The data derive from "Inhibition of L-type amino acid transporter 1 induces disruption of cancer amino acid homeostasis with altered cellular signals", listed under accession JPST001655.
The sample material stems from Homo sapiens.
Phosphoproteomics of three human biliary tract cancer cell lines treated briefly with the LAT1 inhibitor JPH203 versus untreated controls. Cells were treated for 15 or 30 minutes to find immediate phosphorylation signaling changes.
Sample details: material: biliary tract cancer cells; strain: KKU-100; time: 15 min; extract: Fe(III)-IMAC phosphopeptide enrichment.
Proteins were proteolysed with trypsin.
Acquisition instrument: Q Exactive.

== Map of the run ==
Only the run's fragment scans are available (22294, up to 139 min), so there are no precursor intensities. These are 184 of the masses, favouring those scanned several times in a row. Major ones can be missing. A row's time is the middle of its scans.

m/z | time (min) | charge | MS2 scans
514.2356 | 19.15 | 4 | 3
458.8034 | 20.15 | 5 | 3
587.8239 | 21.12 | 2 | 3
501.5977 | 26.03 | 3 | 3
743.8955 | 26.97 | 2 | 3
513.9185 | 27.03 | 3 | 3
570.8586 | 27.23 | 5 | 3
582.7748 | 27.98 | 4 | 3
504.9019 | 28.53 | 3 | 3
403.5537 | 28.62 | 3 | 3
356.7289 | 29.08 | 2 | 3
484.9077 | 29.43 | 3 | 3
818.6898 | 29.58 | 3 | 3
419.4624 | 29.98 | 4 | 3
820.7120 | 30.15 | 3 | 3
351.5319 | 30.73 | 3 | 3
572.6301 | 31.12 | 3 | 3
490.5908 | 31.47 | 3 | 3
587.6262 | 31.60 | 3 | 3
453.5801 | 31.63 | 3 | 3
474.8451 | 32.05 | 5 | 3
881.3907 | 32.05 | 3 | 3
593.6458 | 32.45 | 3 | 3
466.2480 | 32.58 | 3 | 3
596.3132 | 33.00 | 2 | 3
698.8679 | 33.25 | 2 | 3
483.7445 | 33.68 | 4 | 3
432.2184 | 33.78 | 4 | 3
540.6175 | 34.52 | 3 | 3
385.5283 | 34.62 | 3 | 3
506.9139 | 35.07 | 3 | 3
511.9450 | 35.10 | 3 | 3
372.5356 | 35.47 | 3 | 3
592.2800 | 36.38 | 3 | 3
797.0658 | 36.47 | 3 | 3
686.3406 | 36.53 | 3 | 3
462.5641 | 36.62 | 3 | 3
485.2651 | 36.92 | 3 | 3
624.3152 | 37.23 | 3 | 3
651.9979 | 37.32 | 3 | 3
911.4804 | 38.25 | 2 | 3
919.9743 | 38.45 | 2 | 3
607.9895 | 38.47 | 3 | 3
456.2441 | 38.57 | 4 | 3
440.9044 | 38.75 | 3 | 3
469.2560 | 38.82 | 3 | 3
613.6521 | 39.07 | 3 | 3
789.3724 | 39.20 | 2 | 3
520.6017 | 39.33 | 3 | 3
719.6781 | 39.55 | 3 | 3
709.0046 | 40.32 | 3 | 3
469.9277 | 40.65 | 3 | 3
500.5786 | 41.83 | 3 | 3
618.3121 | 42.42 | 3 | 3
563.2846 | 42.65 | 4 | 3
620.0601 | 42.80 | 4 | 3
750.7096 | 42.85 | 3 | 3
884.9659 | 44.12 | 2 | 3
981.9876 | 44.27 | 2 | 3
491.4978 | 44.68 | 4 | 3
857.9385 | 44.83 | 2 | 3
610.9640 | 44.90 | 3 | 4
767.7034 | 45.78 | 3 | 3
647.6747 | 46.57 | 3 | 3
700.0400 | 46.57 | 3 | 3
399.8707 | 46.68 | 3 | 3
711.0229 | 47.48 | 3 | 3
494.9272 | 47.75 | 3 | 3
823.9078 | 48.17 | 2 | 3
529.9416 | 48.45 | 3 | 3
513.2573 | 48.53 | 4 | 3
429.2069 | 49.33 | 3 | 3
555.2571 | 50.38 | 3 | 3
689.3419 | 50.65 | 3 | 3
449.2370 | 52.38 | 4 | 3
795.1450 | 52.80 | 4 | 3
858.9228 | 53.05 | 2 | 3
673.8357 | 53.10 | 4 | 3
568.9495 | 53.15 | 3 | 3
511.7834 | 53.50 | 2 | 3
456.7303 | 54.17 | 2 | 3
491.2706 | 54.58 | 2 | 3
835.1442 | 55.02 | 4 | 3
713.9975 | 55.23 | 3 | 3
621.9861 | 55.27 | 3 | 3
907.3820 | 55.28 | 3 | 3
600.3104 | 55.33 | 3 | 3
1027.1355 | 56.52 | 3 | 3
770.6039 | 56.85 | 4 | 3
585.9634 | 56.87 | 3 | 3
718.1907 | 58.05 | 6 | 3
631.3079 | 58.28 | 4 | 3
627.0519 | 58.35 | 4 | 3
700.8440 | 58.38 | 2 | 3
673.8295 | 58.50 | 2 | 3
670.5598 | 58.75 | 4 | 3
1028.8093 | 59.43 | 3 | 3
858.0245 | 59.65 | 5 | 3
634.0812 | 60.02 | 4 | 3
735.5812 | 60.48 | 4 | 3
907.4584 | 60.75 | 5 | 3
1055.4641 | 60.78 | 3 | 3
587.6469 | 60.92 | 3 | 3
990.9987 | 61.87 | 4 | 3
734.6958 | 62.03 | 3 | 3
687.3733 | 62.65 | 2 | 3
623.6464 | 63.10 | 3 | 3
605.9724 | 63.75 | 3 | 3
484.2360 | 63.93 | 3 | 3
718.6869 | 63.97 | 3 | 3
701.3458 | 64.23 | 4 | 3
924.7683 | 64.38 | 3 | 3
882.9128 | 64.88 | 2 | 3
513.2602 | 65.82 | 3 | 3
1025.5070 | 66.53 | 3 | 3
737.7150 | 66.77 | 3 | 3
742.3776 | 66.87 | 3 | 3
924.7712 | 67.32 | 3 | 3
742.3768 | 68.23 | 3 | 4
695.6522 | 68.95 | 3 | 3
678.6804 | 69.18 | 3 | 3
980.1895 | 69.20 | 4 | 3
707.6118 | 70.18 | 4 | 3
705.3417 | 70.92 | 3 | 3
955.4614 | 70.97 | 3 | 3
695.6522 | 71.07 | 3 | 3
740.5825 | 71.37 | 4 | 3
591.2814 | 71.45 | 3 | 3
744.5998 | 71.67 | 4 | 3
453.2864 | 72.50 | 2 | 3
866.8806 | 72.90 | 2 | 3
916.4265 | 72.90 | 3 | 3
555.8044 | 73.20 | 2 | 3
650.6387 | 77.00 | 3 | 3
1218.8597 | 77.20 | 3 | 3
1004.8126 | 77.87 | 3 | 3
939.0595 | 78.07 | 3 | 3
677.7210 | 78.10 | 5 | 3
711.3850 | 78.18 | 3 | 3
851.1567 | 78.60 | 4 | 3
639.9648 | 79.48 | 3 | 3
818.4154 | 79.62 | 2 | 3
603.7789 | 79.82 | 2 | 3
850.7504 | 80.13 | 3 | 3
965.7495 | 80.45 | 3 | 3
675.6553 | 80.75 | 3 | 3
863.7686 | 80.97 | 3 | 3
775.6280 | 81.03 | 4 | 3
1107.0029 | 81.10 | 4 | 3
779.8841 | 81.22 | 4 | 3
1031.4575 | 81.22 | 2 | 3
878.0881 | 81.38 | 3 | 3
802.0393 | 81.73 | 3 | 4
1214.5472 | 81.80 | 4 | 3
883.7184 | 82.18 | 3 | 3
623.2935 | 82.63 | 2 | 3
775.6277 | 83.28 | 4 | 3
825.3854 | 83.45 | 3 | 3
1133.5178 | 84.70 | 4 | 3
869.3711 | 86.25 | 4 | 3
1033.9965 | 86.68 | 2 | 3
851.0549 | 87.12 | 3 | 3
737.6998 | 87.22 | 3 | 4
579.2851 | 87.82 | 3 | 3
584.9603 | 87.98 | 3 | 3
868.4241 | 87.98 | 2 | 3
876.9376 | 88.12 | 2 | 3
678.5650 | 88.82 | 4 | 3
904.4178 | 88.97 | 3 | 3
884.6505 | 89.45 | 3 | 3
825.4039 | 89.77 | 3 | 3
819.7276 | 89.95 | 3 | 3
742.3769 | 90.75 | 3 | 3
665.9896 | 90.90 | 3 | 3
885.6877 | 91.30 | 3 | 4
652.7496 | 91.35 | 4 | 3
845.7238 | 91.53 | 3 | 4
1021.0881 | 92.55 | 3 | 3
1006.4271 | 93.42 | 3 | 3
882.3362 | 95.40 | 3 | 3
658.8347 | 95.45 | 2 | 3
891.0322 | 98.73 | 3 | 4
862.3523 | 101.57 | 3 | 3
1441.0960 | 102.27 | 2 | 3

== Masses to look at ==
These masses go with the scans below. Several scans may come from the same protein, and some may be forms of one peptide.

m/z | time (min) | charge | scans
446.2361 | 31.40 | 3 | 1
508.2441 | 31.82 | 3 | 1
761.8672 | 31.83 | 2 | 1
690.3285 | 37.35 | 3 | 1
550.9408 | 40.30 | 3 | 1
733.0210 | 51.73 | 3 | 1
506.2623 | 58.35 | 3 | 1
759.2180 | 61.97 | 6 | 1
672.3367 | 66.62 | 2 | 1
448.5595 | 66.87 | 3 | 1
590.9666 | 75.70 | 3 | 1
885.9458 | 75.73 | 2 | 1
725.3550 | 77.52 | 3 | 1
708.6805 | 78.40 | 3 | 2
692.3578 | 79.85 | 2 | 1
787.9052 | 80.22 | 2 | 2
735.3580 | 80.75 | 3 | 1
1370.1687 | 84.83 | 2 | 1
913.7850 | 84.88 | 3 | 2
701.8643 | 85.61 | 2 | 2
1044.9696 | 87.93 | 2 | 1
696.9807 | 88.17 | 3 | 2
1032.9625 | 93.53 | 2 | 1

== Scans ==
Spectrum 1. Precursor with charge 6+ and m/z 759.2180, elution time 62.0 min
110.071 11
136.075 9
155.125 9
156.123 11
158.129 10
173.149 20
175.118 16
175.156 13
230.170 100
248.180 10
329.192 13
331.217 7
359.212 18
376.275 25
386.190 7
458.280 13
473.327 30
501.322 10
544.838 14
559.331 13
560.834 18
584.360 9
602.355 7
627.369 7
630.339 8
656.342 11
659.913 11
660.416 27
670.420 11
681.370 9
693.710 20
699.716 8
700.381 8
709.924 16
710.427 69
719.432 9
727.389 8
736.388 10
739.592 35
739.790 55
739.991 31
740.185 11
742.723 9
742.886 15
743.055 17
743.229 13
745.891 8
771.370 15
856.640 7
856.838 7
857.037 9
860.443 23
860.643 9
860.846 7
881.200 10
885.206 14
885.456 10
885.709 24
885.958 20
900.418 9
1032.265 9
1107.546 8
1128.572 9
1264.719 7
Fragment assignments: -
Sequence: not identified

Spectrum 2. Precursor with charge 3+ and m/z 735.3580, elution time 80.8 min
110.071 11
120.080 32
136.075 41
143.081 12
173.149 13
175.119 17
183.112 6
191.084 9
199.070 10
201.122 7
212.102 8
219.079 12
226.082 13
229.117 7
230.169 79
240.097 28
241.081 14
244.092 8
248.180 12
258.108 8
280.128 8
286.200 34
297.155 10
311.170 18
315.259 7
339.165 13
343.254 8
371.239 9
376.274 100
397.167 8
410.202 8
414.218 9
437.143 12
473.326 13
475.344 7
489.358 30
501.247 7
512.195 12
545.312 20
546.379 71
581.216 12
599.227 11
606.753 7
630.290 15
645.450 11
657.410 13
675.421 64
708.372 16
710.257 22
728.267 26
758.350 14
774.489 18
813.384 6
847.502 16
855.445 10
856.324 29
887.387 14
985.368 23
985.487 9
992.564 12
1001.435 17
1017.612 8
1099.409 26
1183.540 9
Fragment assignments:
y1 376.274
y2 489.358
y3 546.379
y4 675.421
y5 774.489
y7 992.564
b1 397.167
b2 512.195
b3 599.227
b4 728.267
b5 856.324
b6 985.368
b7 1099.409
y4-H2O 657.410
b2-H3PO4 414.218
b3-H3PO4 501.247
b3-H2O 581.216
b4-H3PO4 630.290
b4-H2O 710.257
b5-H3PO4 758.350
b6-H3PO4 887.387
b7-H3PO4 1001.435
IS-H2O internal 183.112
SM-CO internal 191.084
IS internal 201.122
SM internal 219.079
EN-H2O internal 226.082
VE internal 229.117
EQ-H2O internal 240.097
EN internal 244.092
EQ internal 258.108
whole tag 230.169
Sequence: [TMT6plex]-S[Phospho]DSEQENISMVEGLK[TMT6plex], 0.99

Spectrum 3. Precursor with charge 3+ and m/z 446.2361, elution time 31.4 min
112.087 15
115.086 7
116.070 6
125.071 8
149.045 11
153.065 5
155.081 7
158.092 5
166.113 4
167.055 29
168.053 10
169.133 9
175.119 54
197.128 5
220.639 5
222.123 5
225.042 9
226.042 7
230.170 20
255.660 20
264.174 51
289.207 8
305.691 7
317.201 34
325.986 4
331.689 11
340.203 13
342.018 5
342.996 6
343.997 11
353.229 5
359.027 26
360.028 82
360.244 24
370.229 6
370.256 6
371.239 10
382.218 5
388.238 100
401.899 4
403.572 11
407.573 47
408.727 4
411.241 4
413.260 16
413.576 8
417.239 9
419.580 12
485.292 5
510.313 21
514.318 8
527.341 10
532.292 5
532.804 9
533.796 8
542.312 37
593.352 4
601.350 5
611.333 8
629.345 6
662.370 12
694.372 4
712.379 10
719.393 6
Fragment assignments:
y1 175.119
y2^2 166.113
y4 527.341
y4^2 264.174
b1 317.201
b2 388.238
b3 485.292
b4 542.312
b5 629.345
y1-NH3 158.092
y3-NH3 413.260
y4-NH3 510.313
y4-NH3^2 255.660
y5-H3PO4^2 305.691
b2-H2O 370.229
b5-H2O 611.333
b6-H3PO4 712.379
b9-H3PO4^2 532.804
a1 289.207
a2 360.244
a4 514.318
a5 601.350
p-H3PO4^3 413.576
PG internal 155.081
PV-CO internal 169.133
PV internal 197.128
PVR internal 353.229
immonium R-NH3 112.087
whole tag 230.170
Sequence: [TMT6plex]-SAPGST[Phospho]PVRR, 0.98

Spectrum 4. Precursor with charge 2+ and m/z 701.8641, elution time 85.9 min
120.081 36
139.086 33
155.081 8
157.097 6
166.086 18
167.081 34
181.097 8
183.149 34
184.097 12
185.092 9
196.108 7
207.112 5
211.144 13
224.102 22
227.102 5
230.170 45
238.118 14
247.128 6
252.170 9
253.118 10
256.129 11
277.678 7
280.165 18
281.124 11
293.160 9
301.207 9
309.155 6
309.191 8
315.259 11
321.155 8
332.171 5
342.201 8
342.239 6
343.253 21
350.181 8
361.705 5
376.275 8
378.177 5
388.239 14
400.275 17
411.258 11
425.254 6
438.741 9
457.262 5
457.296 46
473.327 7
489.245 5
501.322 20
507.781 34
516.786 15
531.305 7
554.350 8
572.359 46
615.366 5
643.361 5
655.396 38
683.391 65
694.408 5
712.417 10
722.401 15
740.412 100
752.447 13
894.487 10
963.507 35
Fragment assignments:
y3 342.239
b1 343.253
b2 400.275
b3 457.296
b4 554.350
b5 683.391
b6 740.412
b8 894.487
y4-H3PO4 411.258
b6-H2O 722.401
b9-H3PO4 963.507
a1 315.259
a5 655.396
a6 712.417
whole tag 230.170
Sequence: [TMT6plex]-LGGPEGPGS[Phospho]PLL, 0.99

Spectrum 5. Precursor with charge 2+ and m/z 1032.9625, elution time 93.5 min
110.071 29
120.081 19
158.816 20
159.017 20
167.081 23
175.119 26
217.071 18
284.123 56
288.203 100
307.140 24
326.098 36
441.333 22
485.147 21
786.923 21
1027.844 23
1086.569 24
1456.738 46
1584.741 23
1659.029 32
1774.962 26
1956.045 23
Fragment assignments: -
Sequence: no reliable match

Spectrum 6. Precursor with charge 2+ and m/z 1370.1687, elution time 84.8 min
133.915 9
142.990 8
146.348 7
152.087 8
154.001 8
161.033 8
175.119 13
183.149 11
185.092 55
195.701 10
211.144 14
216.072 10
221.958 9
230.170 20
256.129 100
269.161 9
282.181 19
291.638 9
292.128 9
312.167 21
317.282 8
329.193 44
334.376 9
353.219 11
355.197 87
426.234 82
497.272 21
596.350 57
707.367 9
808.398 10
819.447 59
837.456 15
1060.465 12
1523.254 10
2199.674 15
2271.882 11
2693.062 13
Fragment assignments:
y1 175.119
y3 329.193
y6 596.350
b2 185.092
b3 256.129
b4 355.197
b5 426.234
b6 497.272
y3-NH3 312.167
y9-H3PO4 819.447
PL-CO internal 183.149
PL internal 211.144
APL internal 282.181
AAPL internal 353.219
Sequence: [Acetyl]-AAAVAAPLAAGGEEAAATTSVPGS[Phospho]PGLPGR, 0.45; [Acetyl]-AAAVAAPLAAGGEEAAATTS[Phospho]VPGSPGLPGR, 0.25; [Acetyl]-AAAVAAPLAAGGEEAAATT[Phospho]SVPGSPGLPGR, 0.10; [Acetyl]-AAAVAAPLAAGGEEAAAT[Phospho]TSVPGSPGLPGR, 0.05
The doubt is over which residue is modified.

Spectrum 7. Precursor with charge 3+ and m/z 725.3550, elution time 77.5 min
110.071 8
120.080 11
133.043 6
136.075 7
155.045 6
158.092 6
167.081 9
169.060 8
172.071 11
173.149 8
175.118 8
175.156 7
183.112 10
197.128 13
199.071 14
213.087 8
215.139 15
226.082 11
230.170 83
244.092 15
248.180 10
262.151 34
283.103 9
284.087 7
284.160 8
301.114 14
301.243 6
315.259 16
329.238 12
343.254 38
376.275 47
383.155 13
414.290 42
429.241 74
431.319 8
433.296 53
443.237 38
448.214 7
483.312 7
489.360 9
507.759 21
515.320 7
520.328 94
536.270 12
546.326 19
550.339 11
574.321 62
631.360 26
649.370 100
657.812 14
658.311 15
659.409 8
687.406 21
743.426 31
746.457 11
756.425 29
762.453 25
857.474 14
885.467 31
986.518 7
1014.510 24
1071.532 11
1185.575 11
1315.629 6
Fragment assignments:
y1 376.275
y2 433.296
y3 520.328
y4 649.370
y5 762.453
b1 343.254
b2 414.290
b3 574.321
b4 687.406
y4-H2O 631.360
b5-H3PO4 756.425
b6-H3PO4 885.467
b7-H3PO4 1014.510
b8-H3PO4 1071.532
b9-H3PO4 1185.575
a1 315.259
a3 546.326
a4 659.409
GN internal 172.071
NE-H2O internal 226.082
NE internal 244.092
EGN-H2O internal 283.103
EGN internal 301.114
immonium C(cam) 133.043
whole tag 230.170
Sequence: [TMT6plex]-LAC[Carbamidomethyl]LS[Phospho]EEGNEIESGK[TMT6plex], 0.99

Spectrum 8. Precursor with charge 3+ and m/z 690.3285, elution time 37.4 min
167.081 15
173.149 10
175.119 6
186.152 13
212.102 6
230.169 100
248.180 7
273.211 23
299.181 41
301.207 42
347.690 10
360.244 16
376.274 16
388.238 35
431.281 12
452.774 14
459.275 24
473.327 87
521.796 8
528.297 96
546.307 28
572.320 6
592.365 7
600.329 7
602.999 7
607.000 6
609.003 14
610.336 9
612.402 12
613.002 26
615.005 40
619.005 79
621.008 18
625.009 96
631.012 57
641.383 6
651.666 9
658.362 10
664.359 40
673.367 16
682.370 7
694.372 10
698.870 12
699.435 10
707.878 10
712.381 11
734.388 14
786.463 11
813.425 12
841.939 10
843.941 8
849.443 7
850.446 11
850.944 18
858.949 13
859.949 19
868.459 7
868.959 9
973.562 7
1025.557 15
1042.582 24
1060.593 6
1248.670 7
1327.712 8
Fragment assignments:
y1 376.274
y2 473.327
y6^2 452.774
b1 301.207
b2 388.238
b3 459.275
y3-NH3 612.402
y4-NH3 699.435
y5-NH3 786.463
y7-H3PO4 973.562
y8-H3PO4 1060.593
y10-H3PO4 1248.670
y11-H3PO4^2 673.367
b4-H3PO4 528.297
b6-H3PO4 712.381
b7-H3PO4 813.425
a1 273.211
a2 360.244
a3 431.281
whole tag 230.169
Sequence: [TMT6plex]-ASAS[Phospho]PSTSS[Phospho]TSSRPK[TMT6plex], 0.50; [TMT6plex]-ASAS[Phospho]PSTS[Phospho]STSSRPK[TMT6plex], 0.25; [TMT6plex]-ASASPS[Phospho]TSS[Phospho]TSSRPK[TMT6plex], 0.05; [TMT6plex]-ASAS[Phospho]PSTSST[Phospho]SSRPK[TMT6plex], 0.05
The doubt is over which residue is modified.

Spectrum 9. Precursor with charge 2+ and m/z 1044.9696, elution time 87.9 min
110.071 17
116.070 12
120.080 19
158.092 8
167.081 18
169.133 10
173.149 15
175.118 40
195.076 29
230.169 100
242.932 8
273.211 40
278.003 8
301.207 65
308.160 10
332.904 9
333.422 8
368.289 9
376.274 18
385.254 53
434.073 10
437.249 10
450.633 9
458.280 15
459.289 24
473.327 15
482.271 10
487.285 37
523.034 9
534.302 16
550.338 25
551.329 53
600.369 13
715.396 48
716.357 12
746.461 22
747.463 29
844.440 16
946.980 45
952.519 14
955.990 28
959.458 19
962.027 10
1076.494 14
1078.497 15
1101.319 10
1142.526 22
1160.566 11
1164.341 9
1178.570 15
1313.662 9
Fragment assignments:
y1 175.118
y3 385.254
b1 301.207
b2 487.285
b3 600.369
b4 715.396
b5 844.440
b6 959.458
y1-NH3 158.092
y5-H3PO4 551.329
b8-H2O 1142.526
a1 273.211
a2 459.289
whole tag 230.169
Sequence: [TMT6plex]-AWLDEDSNLS[Phospho]PS[Phospho]PLR, 0.60; [TMT6plex]-AWLDEDS[Phospho]NLSPS[Phospho]PLR, 0.35
The doubt is over which residue is modified.

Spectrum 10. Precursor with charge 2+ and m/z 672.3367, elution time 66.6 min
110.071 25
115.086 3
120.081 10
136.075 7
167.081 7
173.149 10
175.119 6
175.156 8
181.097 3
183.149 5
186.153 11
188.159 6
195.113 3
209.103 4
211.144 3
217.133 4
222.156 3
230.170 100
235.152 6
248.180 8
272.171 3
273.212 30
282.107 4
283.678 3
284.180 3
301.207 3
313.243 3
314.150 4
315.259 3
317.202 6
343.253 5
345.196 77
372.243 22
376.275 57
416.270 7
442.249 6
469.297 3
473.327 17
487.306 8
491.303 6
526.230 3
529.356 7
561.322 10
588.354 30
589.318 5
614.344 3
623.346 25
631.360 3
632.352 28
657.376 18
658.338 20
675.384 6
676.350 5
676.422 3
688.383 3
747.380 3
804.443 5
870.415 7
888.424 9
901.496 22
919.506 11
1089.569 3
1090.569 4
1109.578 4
Fragment assignments:
y1 376.275
y2 491.303
y3 588.354
b1 345.196
b2 442.249
b3 589.318
y4-H3PO4 657.376
y5-H3PO4 804.443
y6-H3PO4 901.496
b4-H3PO4 658.338
b6-H3PO4 870.415
a1 317.202
a3 561.322
p-H3PO4^2 623.346
immonium F 120.081
whole tag 230.170
Sequence: [TMT6plex]-DPFS[Phospho]PDK[TMT6plex], 0.99

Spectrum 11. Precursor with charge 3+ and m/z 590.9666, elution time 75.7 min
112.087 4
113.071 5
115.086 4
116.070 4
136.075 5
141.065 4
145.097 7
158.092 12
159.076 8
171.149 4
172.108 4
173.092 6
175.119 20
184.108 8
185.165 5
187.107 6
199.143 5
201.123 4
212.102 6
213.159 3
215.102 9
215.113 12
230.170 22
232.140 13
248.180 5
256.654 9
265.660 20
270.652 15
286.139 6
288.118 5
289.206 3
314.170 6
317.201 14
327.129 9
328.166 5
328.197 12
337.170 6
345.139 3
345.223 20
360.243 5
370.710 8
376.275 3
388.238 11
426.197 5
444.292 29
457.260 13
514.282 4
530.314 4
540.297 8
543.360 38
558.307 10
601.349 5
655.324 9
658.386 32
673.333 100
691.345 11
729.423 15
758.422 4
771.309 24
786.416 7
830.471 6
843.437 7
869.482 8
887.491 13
Fragment assignments:
y1 175.119
y2 232.140
y3 345.223
y4 444.292
y5 543.360
y6 658.386
y7 729.423
y8 830.471
y9 887.491
y11^2 558.307
b1 317.201
b2 388.238
b5 771.309
y1-NH3 158.092
y2-NH3 215.113
y3-NH3 328.197
y9-H2O 869.482
b3-H3PO4 457.260
b5-H3PO4 673.333
b6-H3PO4 786.416
b7-H3PO4 843.437
a1 289.206
a2 360.243
GT-H2O internal 141.065
TA-CO internal 145.097
GT internal 159.076
VV-CO internal 171.149
TA internal 173.092
VL-CO internal 185.165
DV-CO internal 187.107
VV internal 199.143
VL internal 213.159
DV internal 215.102
DLG internal 286.139
TAD internal 288.118
DVV internal 314.170
GTAD internal 345.139
immonium R-NH3 112.087
whole tag 230.170
Sequence: [TMT6plex]-SAS[Phospho]TDLGTADVVLGR, 0.85; [TMT6plex]-SAST[Phospho]DLGTADVVLGR, 0.15
The doubt is over which residue is modified.

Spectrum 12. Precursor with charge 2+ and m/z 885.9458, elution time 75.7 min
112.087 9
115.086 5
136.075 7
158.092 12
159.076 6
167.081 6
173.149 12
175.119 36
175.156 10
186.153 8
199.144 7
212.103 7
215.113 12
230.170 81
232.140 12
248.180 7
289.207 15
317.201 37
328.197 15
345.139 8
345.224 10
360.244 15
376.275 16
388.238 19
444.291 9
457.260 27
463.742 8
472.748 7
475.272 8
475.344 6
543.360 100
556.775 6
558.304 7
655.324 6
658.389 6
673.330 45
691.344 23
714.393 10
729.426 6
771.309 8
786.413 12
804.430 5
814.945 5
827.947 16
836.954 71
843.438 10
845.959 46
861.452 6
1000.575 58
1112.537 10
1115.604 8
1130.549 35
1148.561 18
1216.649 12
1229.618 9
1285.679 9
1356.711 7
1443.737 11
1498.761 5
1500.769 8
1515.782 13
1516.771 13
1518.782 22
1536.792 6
Same neutral mass as scan 11, at another charge and at about the same time. Recurring here: that scan's y1, y2, y3, y4, y5, y6, y7 and y11^2.
Fragment assignments:
y1 175.119
y2 232.140
y3 345.224
y4 444.291
y5 543.360
y6 658.389
y7 729.426
y10 1000.575
y11 1115.604
y11^2 558.304
y12 1216.649
b1 317.201
b2 388.238
b5 771.309
y1-NH3 158.092
y2-NH3 215.113
y3-NH3 328.197
y13-H3PO4 1285.679
y14-H3PO4 1356.711
b3-H3PO4 457.260
b5-H3PO4 673.330
b6-H3PO4 786.413
b7-H3PO4 843.438
b10-H3PO4 1130.549
b11-H3PO4 1229.618
a1 289.207
a2 360.244
p-H3PO4^2 836.954
GT internal 159.076
VV internal 199.144
GTAD internal 345.139
immonium R-NH3 112.087
whole tag 230.170
Sequence: [TMT6plex]-SAS[Phospho]TDLGTADVVLGR, 0.85; [TMT6plex]-SAST[Phospho]DLGTADVVLGR, 0.15
The doubt is over which residue is modified.

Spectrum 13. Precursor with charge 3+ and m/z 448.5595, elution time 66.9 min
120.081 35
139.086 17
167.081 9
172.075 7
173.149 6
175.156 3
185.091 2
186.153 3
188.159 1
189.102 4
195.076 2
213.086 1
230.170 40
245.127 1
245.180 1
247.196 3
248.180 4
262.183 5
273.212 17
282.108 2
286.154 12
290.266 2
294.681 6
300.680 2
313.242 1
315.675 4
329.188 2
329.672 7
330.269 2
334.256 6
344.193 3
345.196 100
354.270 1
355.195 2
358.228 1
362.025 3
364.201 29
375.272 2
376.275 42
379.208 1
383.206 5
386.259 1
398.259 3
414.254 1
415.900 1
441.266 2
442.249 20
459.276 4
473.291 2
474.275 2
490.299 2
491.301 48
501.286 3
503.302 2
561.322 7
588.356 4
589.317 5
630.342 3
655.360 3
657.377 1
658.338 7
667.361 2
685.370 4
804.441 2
The same neutral mass as scan 10, at another charge and at about the same time. Shared peaks include scan 10's b1, b2, b3, y1, y2 and y3.
Fragment assignments:
y1 376.275
y2 491.301
y3 588.356
y3^2 294.681
b1 345.196
b2 442.249
b3 589.317
y2-H2O 473.291
y2-NH3 474.275
y4-H3PO4 657.377
y4-H3PO4^2 329.188
y5-H3PO4 804.441
b4-H3PO4 658.338
a2 414.254
a3 561.322
p-H3PO4^3 415.900
PD-CO internal 185.091
PD internal 213.086
PF internal 245.127
immonium F 120.081
whole tag 230.170
Sequence: [TMT6plex]-DPFS[Phospho]PDK[TMT6plex], 0.98

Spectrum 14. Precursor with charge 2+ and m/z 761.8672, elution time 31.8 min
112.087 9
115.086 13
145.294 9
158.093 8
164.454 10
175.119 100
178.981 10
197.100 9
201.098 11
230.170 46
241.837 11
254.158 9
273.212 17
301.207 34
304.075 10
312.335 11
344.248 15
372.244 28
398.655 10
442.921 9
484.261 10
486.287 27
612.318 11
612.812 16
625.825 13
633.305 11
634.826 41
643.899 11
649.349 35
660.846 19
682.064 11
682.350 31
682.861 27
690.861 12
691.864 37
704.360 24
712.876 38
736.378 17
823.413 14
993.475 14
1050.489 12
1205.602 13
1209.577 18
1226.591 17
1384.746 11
Fragment assignments:
y1 175.119
b1 301.207
b2 372.244
b3 486.287
b4 649.349
b5 736.378
b6 823.413
y1-NH3 158.093
b8-H3PO4 993.475
b10-H3PO4^2 625.825
a1 273.212
a2 344.248
p-H3PO4^2 712.876
immonium R-NH3 112.087
whole tag 230.170
Sequence: [TMT6plex]-AANYSSTS[Phospho]TRR, 0.55; [TMT6plex]-AANYSSTST[Phospho]RR, 0.25; [TMT6plex]-AANYSST[Phospho]STRR, 0.15
The doubt is over which residue is modified.

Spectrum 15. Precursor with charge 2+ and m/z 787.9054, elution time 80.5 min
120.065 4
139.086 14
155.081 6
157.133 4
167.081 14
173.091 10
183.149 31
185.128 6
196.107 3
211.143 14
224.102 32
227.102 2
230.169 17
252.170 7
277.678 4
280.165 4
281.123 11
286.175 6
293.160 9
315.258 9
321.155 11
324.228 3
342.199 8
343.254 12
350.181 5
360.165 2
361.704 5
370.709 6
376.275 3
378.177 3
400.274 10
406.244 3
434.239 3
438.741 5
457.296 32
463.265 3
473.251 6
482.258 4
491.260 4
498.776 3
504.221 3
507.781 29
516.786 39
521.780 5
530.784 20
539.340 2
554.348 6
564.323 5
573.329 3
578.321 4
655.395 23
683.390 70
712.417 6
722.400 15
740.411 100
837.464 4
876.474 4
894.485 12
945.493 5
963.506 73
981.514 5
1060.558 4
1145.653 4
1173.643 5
Relative to scan 4, the neutral mass is about 172.08 Da heavier. Recurring here: scan 4's b1, b2, b3, b4, b5, b6 and b8.
Fragment assignments:
y1 120.065
b1 343.254
b2 400.274
b3 457.296
b4 554.348
b5 683.390
b6 740.411
b7 837.464
b8 894.485
y2-H2O 173.091
y3-H2O 286.175
b6-H2O 722.400
b8-H2O 876.474
b9-H3PO4 963.506
b10-H3PO4 1060.558
b11-H3PO4 1173.643
a1 315.258
a5 655.395
a6 712.417
GP internal 155.081
LA-CO internal 157.133
PL-CO internal 183.149
LA internal 185.128
PL internal 211.143
PE internal 227.102
PLL internal 324.228
whole tag 230.169
Sequence: [TMT6plex]-LGGPEGPGS[Phospho]PLLAT, 0.99

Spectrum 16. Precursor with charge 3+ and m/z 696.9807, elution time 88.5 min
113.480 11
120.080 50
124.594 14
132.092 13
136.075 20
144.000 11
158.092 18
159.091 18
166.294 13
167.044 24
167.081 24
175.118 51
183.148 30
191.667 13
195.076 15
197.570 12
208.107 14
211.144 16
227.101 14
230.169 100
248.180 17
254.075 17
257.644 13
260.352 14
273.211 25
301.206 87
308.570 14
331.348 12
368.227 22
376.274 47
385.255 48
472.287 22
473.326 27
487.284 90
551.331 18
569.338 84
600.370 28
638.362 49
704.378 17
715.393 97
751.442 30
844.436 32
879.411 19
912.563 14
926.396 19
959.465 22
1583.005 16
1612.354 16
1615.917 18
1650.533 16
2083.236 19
Fragment assignments:
y1 175.118
y3 385.255
y4 472.287
y5 569.338
b1 301.206
b2 487.284
b3 600.370
b4 715.393
b5 844.436
b6 959.465
y1-NH3 158.092
y3-NH3 368.227
y5-H2O 551.331
y6-H3PO4 638.362
y7-H3PO4 751.442
a1 273.211
PL-CO internal 183.148
PL internal 211.144
immonium W 159.091
whole tag 230.169
Sequence: [TMT6plex]-AWLDEDS[Phospho]NLS[Phospho]PSPLR, 0.99

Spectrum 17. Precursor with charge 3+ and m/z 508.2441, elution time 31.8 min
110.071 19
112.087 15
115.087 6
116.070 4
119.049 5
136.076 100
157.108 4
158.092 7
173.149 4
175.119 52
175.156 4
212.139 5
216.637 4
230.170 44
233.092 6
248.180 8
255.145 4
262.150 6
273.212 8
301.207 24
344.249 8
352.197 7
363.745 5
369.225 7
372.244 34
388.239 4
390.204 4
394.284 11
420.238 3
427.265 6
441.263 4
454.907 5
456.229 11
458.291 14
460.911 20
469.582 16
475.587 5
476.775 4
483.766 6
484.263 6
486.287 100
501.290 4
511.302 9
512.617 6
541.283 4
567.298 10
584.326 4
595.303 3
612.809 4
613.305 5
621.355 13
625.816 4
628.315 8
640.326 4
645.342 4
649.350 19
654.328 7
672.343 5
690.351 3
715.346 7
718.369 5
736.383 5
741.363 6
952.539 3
Fragment assignments:
y1 175.119
y3^2 216.637
b1 301.207
b2 372.244
b3 486.287
b4 649.350
b5 736.383
y1-H2O 157.108
y1-NH3 158.092
y4-H3PO4 501.290
b5-H2O 718.369
b10-H3PO4^2 625.816
a1 273.212
a2 344.249
a3 458.291
a4 621.355
p-H3PO4^3 475.587
immonium R-NH3 112.087
immonium Y 136.076
whole tag 230.170
Sequence: [TMT6plex]-AANYSSTS[Phospho]TRR, 0.60; [TMT6plex]-AANYSSTST[Phospho]RR, 0.15; [TMT6plex]-AANYSST[Phospho]STRR, 0.10; [TMT6plex]-AANYSS[Phospho]TSTRR, 0.05
The doubt is over which residue is modified.

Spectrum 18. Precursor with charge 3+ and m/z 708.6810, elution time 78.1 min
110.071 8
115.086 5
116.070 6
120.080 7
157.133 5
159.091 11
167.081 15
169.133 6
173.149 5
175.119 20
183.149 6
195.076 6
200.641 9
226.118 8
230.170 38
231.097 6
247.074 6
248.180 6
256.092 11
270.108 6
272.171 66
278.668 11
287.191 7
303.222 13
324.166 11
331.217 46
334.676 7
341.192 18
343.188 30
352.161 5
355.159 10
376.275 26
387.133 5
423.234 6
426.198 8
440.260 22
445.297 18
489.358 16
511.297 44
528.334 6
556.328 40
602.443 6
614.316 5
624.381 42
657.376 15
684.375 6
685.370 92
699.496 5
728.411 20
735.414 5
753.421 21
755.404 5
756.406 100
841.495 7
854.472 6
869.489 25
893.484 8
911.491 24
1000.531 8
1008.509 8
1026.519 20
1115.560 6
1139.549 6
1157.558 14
Fragment assignments:
y1 175.119
y2 272.171
b1 331.217
b3 556.328
b4 685.370
b5 756.406
b6 869.489
b7 1000.531
b8 1115.560
y3-H3PO4 341.192
y4-H3PO4 440.260
y5-H3PO4 511.297
y6-H3PO4 624.381
y7-H3PO4 753.421
y8-H3PO4 854.472
y9-H3PO4 911.491
y10-H3PO4 1026.519
y11-H3PO4 1157.558
a1 303.222
a3 528.334
a4 657.376
a5 728.411
a6 841.495
PQ internal 226.118
TE internal 231.097
MD internal 247.074
PQE internal 355.159
PQEA internal 426.198
whole tag 230.170
Sequence: [TMT6plex]-TPQEAIMDGTEIAVS[Phospho]PR, 0.99

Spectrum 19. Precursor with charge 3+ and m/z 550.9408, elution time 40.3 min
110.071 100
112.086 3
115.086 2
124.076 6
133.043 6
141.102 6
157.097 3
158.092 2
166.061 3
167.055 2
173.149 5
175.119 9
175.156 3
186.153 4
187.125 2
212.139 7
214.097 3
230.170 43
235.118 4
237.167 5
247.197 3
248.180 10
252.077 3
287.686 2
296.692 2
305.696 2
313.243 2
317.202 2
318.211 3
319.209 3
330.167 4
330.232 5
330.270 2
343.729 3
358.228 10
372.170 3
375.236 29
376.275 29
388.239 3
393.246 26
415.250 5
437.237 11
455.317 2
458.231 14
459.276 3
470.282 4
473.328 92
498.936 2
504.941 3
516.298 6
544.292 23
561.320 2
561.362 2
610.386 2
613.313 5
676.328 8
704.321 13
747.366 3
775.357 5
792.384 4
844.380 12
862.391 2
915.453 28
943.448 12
Fragment assignments:
y1 376.275
y2 473.328
y2^2 237.167
y3 610.386
y3^2 305.696
b1 358.228
b2 415.250
b3 544.292
b4 704.321
b5 775.357
y2-H2O 455.317
b6-H3PO4 844.380
b7-H3PO4 943.448
a1 330.232
a3 516.298
a4 676.328
a5 747.366
HP internal 235.118
immonium H 110.071
immonium C(cam) 133.043
whole tag 230.170
Sequence: [TMT6plex]-QGEC[Carbamidomethyl]AS[Phospho]VHPK[TMT6plex], 0.99

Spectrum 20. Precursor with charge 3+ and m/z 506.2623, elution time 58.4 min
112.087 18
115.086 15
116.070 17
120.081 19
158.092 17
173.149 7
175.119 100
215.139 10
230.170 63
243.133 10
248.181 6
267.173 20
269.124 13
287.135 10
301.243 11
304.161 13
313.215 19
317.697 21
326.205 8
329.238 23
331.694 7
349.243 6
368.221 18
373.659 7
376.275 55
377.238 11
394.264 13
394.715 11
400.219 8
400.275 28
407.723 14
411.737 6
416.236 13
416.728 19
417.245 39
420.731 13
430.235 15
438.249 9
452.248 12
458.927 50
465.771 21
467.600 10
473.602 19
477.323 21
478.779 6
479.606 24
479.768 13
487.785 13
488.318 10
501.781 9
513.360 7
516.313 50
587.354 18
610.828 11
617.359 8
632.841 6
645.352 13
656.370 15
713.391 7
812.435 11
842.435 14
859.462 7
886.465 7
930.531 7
Fragment assignments:
y1 175.119
y2 304.161
y3 417.245
y4 516.313
y5 587.354
b1 377.238
b2^2 267.173
b3^2 331.694
y1-NH3 158.092
y2-NH3 287.135
y3-NH3 400.219
y6-H3PO4 656.370
y8-H3PO4 886.465
b3-NH3 645.352
b5-H3PO4^2 416.728
b6-H3PO4^2 452.248
b7-H3PO4^2 501.781
a1 349.243
p-H3PO4^3 473.602
immonium R-NH3 112.087
immonium F 120.081
whole tag 230.170
Sequence: [TMT6plex]-FRETS[Phospho]AVLER, 0.95

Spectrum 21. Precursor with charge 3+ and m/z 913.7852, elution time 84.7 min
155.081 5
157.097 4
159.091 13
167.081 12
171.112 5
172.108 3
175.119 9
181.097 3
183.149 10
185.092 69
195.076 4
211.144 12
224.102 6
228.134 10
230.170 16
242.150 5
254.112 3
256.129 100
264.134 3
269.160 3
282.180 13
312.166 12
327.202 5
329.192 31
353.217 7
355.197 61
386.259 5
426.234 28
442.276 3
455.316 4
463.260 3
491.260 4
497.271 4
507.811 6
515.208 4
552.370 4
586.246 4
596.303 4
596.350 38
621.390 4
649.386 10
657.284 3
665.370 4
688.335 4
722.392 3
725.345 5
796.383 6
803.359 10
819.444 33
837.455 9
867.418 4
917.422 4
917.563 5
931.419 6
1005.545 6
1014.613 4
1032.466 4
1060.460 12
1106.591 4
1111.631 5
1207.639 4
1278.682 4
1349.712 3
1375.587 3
Fragment assignments:
y1 175.119
y3 329.192
y4 442.276
y6 596.350
y9 917.422
b2 185.092
b3 256.129
b4 355.197
b5 426.234
b6 497.271
y3-NH3 312.166
y7-H3PO4 665.370
y8-H3PO4 722.392
y9-H3PO4 819.444
y11-H3PO4 1005.545
y12-H3PO4 1106.591
y13-H3PO4 1207.639
y14-H3PO4 1278.682
y15-H3PO4 1349.712
b2-H2O 167.081
a2 157.097
a3 228.134
a4 327.202
PG internal 155.081
AV internal 171.112
PL-CO internal 183.149
PL internal 211.144
AAV internal 242.150
APL internal 282.180
AAPL internal 353.217
Sequence: [Acetyl]-AAAVAAPLAAGGEEAAATTSVPGS[Phospho]PGLPGR, 0.80; [Acetyl]-AAAVAAPLAAGGEEAAATTS[Phospho]VPGSPGLPGR, 0.15
The doubt is over which residue is modified.

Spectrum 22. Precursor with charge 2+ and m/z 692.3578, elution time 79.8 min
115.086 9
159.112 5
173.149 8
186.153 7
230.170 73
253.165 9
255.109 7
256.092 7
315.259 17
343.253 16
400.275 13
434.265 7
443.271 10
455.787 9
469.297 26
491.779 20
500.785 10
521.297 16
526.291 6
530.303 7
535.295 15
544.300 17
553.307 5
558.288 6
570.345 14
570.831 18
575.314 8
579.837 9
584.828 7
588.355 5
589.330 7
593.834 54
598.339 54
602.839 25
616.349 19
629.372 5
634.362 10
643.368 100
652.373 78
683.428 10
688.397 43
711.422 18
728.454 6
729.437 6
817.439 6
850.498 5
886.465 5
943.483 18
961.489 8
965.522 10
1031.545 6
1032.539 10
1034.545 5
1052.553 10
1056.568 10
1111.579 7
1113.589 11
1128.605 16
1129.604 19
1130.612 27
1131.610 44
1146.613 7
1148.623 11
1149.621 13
Fragment assignments:
y5 575.314
y6 688.397
y7 817.439
b1 343.253
b2 400.275
y5-NH3 558.288
y8-H3PO4 886.465
y9-H3PO4 943.483
b3-H3PO4 469.297
b4-H3PO4 598.339
b5-H3PO4 711.422
b6-H3PO4^2 434.265
b7-H3PO4^2 491.779
b8-H3PO4^2 535.295
b9-H3PO4^2 584.828
a1 315.259
p-H3PO4^2 643.368
whole tag 230.170
Sequence: [TMT6plex]-LGS[Phospho]EIRDSVV, 0.99

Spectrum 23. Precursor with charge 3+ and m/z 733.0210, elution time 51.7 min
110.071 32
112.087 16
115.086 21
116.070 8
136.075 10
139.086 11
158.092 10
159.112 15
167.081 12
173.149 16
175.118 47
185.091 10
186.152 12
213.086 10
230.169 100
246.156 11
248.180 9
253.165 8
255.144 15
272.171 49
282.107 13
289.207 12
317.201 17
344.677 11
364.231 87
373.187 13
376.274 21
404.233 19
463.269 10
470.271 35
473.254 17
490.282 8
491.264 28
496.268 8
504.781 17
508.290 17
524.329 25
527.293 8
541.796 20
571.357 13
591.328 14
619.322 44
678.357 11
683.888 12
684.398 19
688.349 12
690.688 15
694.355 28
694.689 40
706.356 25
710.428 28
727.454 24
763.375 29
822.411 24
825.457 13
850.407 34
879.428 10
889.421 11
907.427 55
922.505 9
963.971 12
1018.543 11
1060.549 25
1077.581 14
Fragment assignments:
y1 175.118
y2 272.171
y6 727.454
y6^2 364.231
y8^2 470.271
b1 317.201
b2 404.233
b3 491.264
b4 619.322
b5 706.356
b6 763.375
b7 850.407
b8 907.427
y1-NH3 158.092
y2-NH3 255.144
y4-NH3 524.329
y6-NH3 710.428
y7-NH3 825.457
y8-NH3 922.505
y9-H3PO4^2 504.781
b3-H2O 473.254
b5-H2O 688.349
b8-H2O 889.421
a1 289.207
a3 463.269
a4 591.328
a5 678.357
a7 822.411
a8 879.428
PS-H2O internal 167.081
PS internal 185.091
PD internal 213.086
immonium R-NH3 112.087
whole tag 230.169
Sequence: [TMT6plex]-SSSQSGSGPSS[Phospho]PDSVLRPR, 0.95; [TMT6plex]-SSSQSGSGPS[Phospho]SPDSVLRPR, 0.05
The doubt is over which residue is modified.

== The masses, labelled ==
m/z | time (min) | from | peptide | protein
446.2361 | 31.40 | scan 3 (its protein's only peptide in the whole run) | [TMT6plex]-SAPGST[Phospho]PVRR | POLE (rests on one peptide)
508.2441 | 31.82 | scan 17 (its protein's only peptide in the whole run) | [TMT6plex]-AANYSSTS[Phospho]TRR (site uncertain) | TMEM43 (rests on one peptide)
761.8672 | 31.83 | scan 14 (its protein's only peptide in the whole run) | [TMT6plex]-AANYSSTS[Phospho]TRR (site uncertain) | TMEM43 (rests on one peptide)
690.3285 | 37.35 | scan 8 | [TMT6plex]-ASAS[Phospho]PSTSS[Phospho]TSSRPK[TMT6plex] (site uncertain) | PHACTR2
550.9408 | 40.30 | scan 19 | [TMT6plex]-QGEC[Carbamidomethyl]AS[Phospho]VHPK[TMT6plex] | SEMA4B
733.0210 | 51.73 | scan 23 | [TMT6plex]-SSSQSGSGPSS[Phospho]PDSVLRPR (site uncertain) | LRCH4
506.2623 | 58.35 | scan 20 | [TMT6plex]-FRETS[Phospho]AVLER | PHACTR2
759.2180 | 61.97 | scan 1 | not assigned | -
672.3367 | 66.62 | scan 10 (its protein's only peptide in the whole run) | [TMT6plex]-DPFS[Phospho]PDK[TMT6plex] | BRMS1L (rests on one peptide)
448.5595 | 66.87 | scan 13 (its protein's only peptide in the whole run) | [TMT6plex]-DPFS[Phospho]PDK[TMT6plex] | BRMS1L (rests on one peptide)
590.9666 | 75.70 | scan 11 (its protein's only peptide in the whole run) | [TMT6plex]-SAS[Phospho]TDLGTADVVLGR (site uncertain) | R3HDM2 (rests on one peptide)
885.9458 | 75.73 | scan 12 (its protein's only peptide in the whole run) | [TMT6plex]-SAS[Phospho]TDLGTADVVLGR (site uncertain) | R3HDM2 (rests on one peptide)
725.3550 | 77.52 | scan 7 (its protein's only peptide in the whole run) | [TMT6plex]-LAC[Carbamidomethyl]LS[Phospho]EEGNEIESGK[TMT6plex] | DIS3 (rests on one peptide)
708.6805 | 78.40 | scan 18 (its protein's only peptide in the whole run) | [TMT6plex]-TPQEAIMDGTEIAVS[Phospho]PR | RING1 (rests on one peptide)
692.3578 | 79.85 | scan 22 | [TMT6plex]-LGS[Phospho]EIRDSVV | SEMA4B
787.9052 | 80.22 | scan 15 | [TMT6plex]-LGGPEGPGS[Phospho]PLLAT | INO80B
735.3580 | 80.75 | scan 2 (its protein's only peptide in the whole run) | [TMT6plex]-S[Phospho]DSEQENISMVEGLK[TMT6plex] | SHCBP1 (rests on one peptide)
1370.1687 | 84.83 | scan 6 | [Acetyl]-AAAVAAPLAAGGEEAAATTSVPGS[Phospho]PGLPGR (site uncertain) | LRCH4
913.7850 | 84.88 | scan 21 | [Acetyl]-AAAVAAPLAAGGEEAAATTSVPGS[Phospho]PGLPGR (site uncertain) | LRCH4
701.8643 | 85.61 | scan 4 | [TMT6plex]-LGGPEGPGS[Phospho]PLL | INO80B
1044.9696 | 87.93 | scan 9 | [TMT6plex]-AWLDEDSNLS[Phospho]PS[Phospho]PLR (site uncertain) | INO80B
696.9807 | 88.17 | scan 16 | [TMT6plex]-AWLDEDS[Phospho]NLS[Phospho]PSPLR | INO80B
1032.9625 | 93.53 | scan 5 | not assigned | -

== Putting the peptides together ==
- Scans 4, 9, 15 and 16: 3 peptides of INO80 complex subunit B (INO80B, Q9C086). These scans cover residues 121-135 and 343-356 of its 356 residues.
- Scans 6, 21 and 23: 2 peptides of Leucine-rich repeat and calponin homology domain-containing protein 4 (LRCH4, O75427). These scans cover residues 2-31 and 511-529 of its 683 residues.
- Scans 8 and 20: 2 peptides of Phosphatase and actin regulator 2 (PHACTR2, O75167). These scans cover residues 55-64 and 234-248 of its 634 residues.
- Scans 19 and 22: 2 peptides of Semaphorin-4B (SEMA4B, Q9NPR2). These scans cover residues 750-759 and 828-837 of its 837 residues.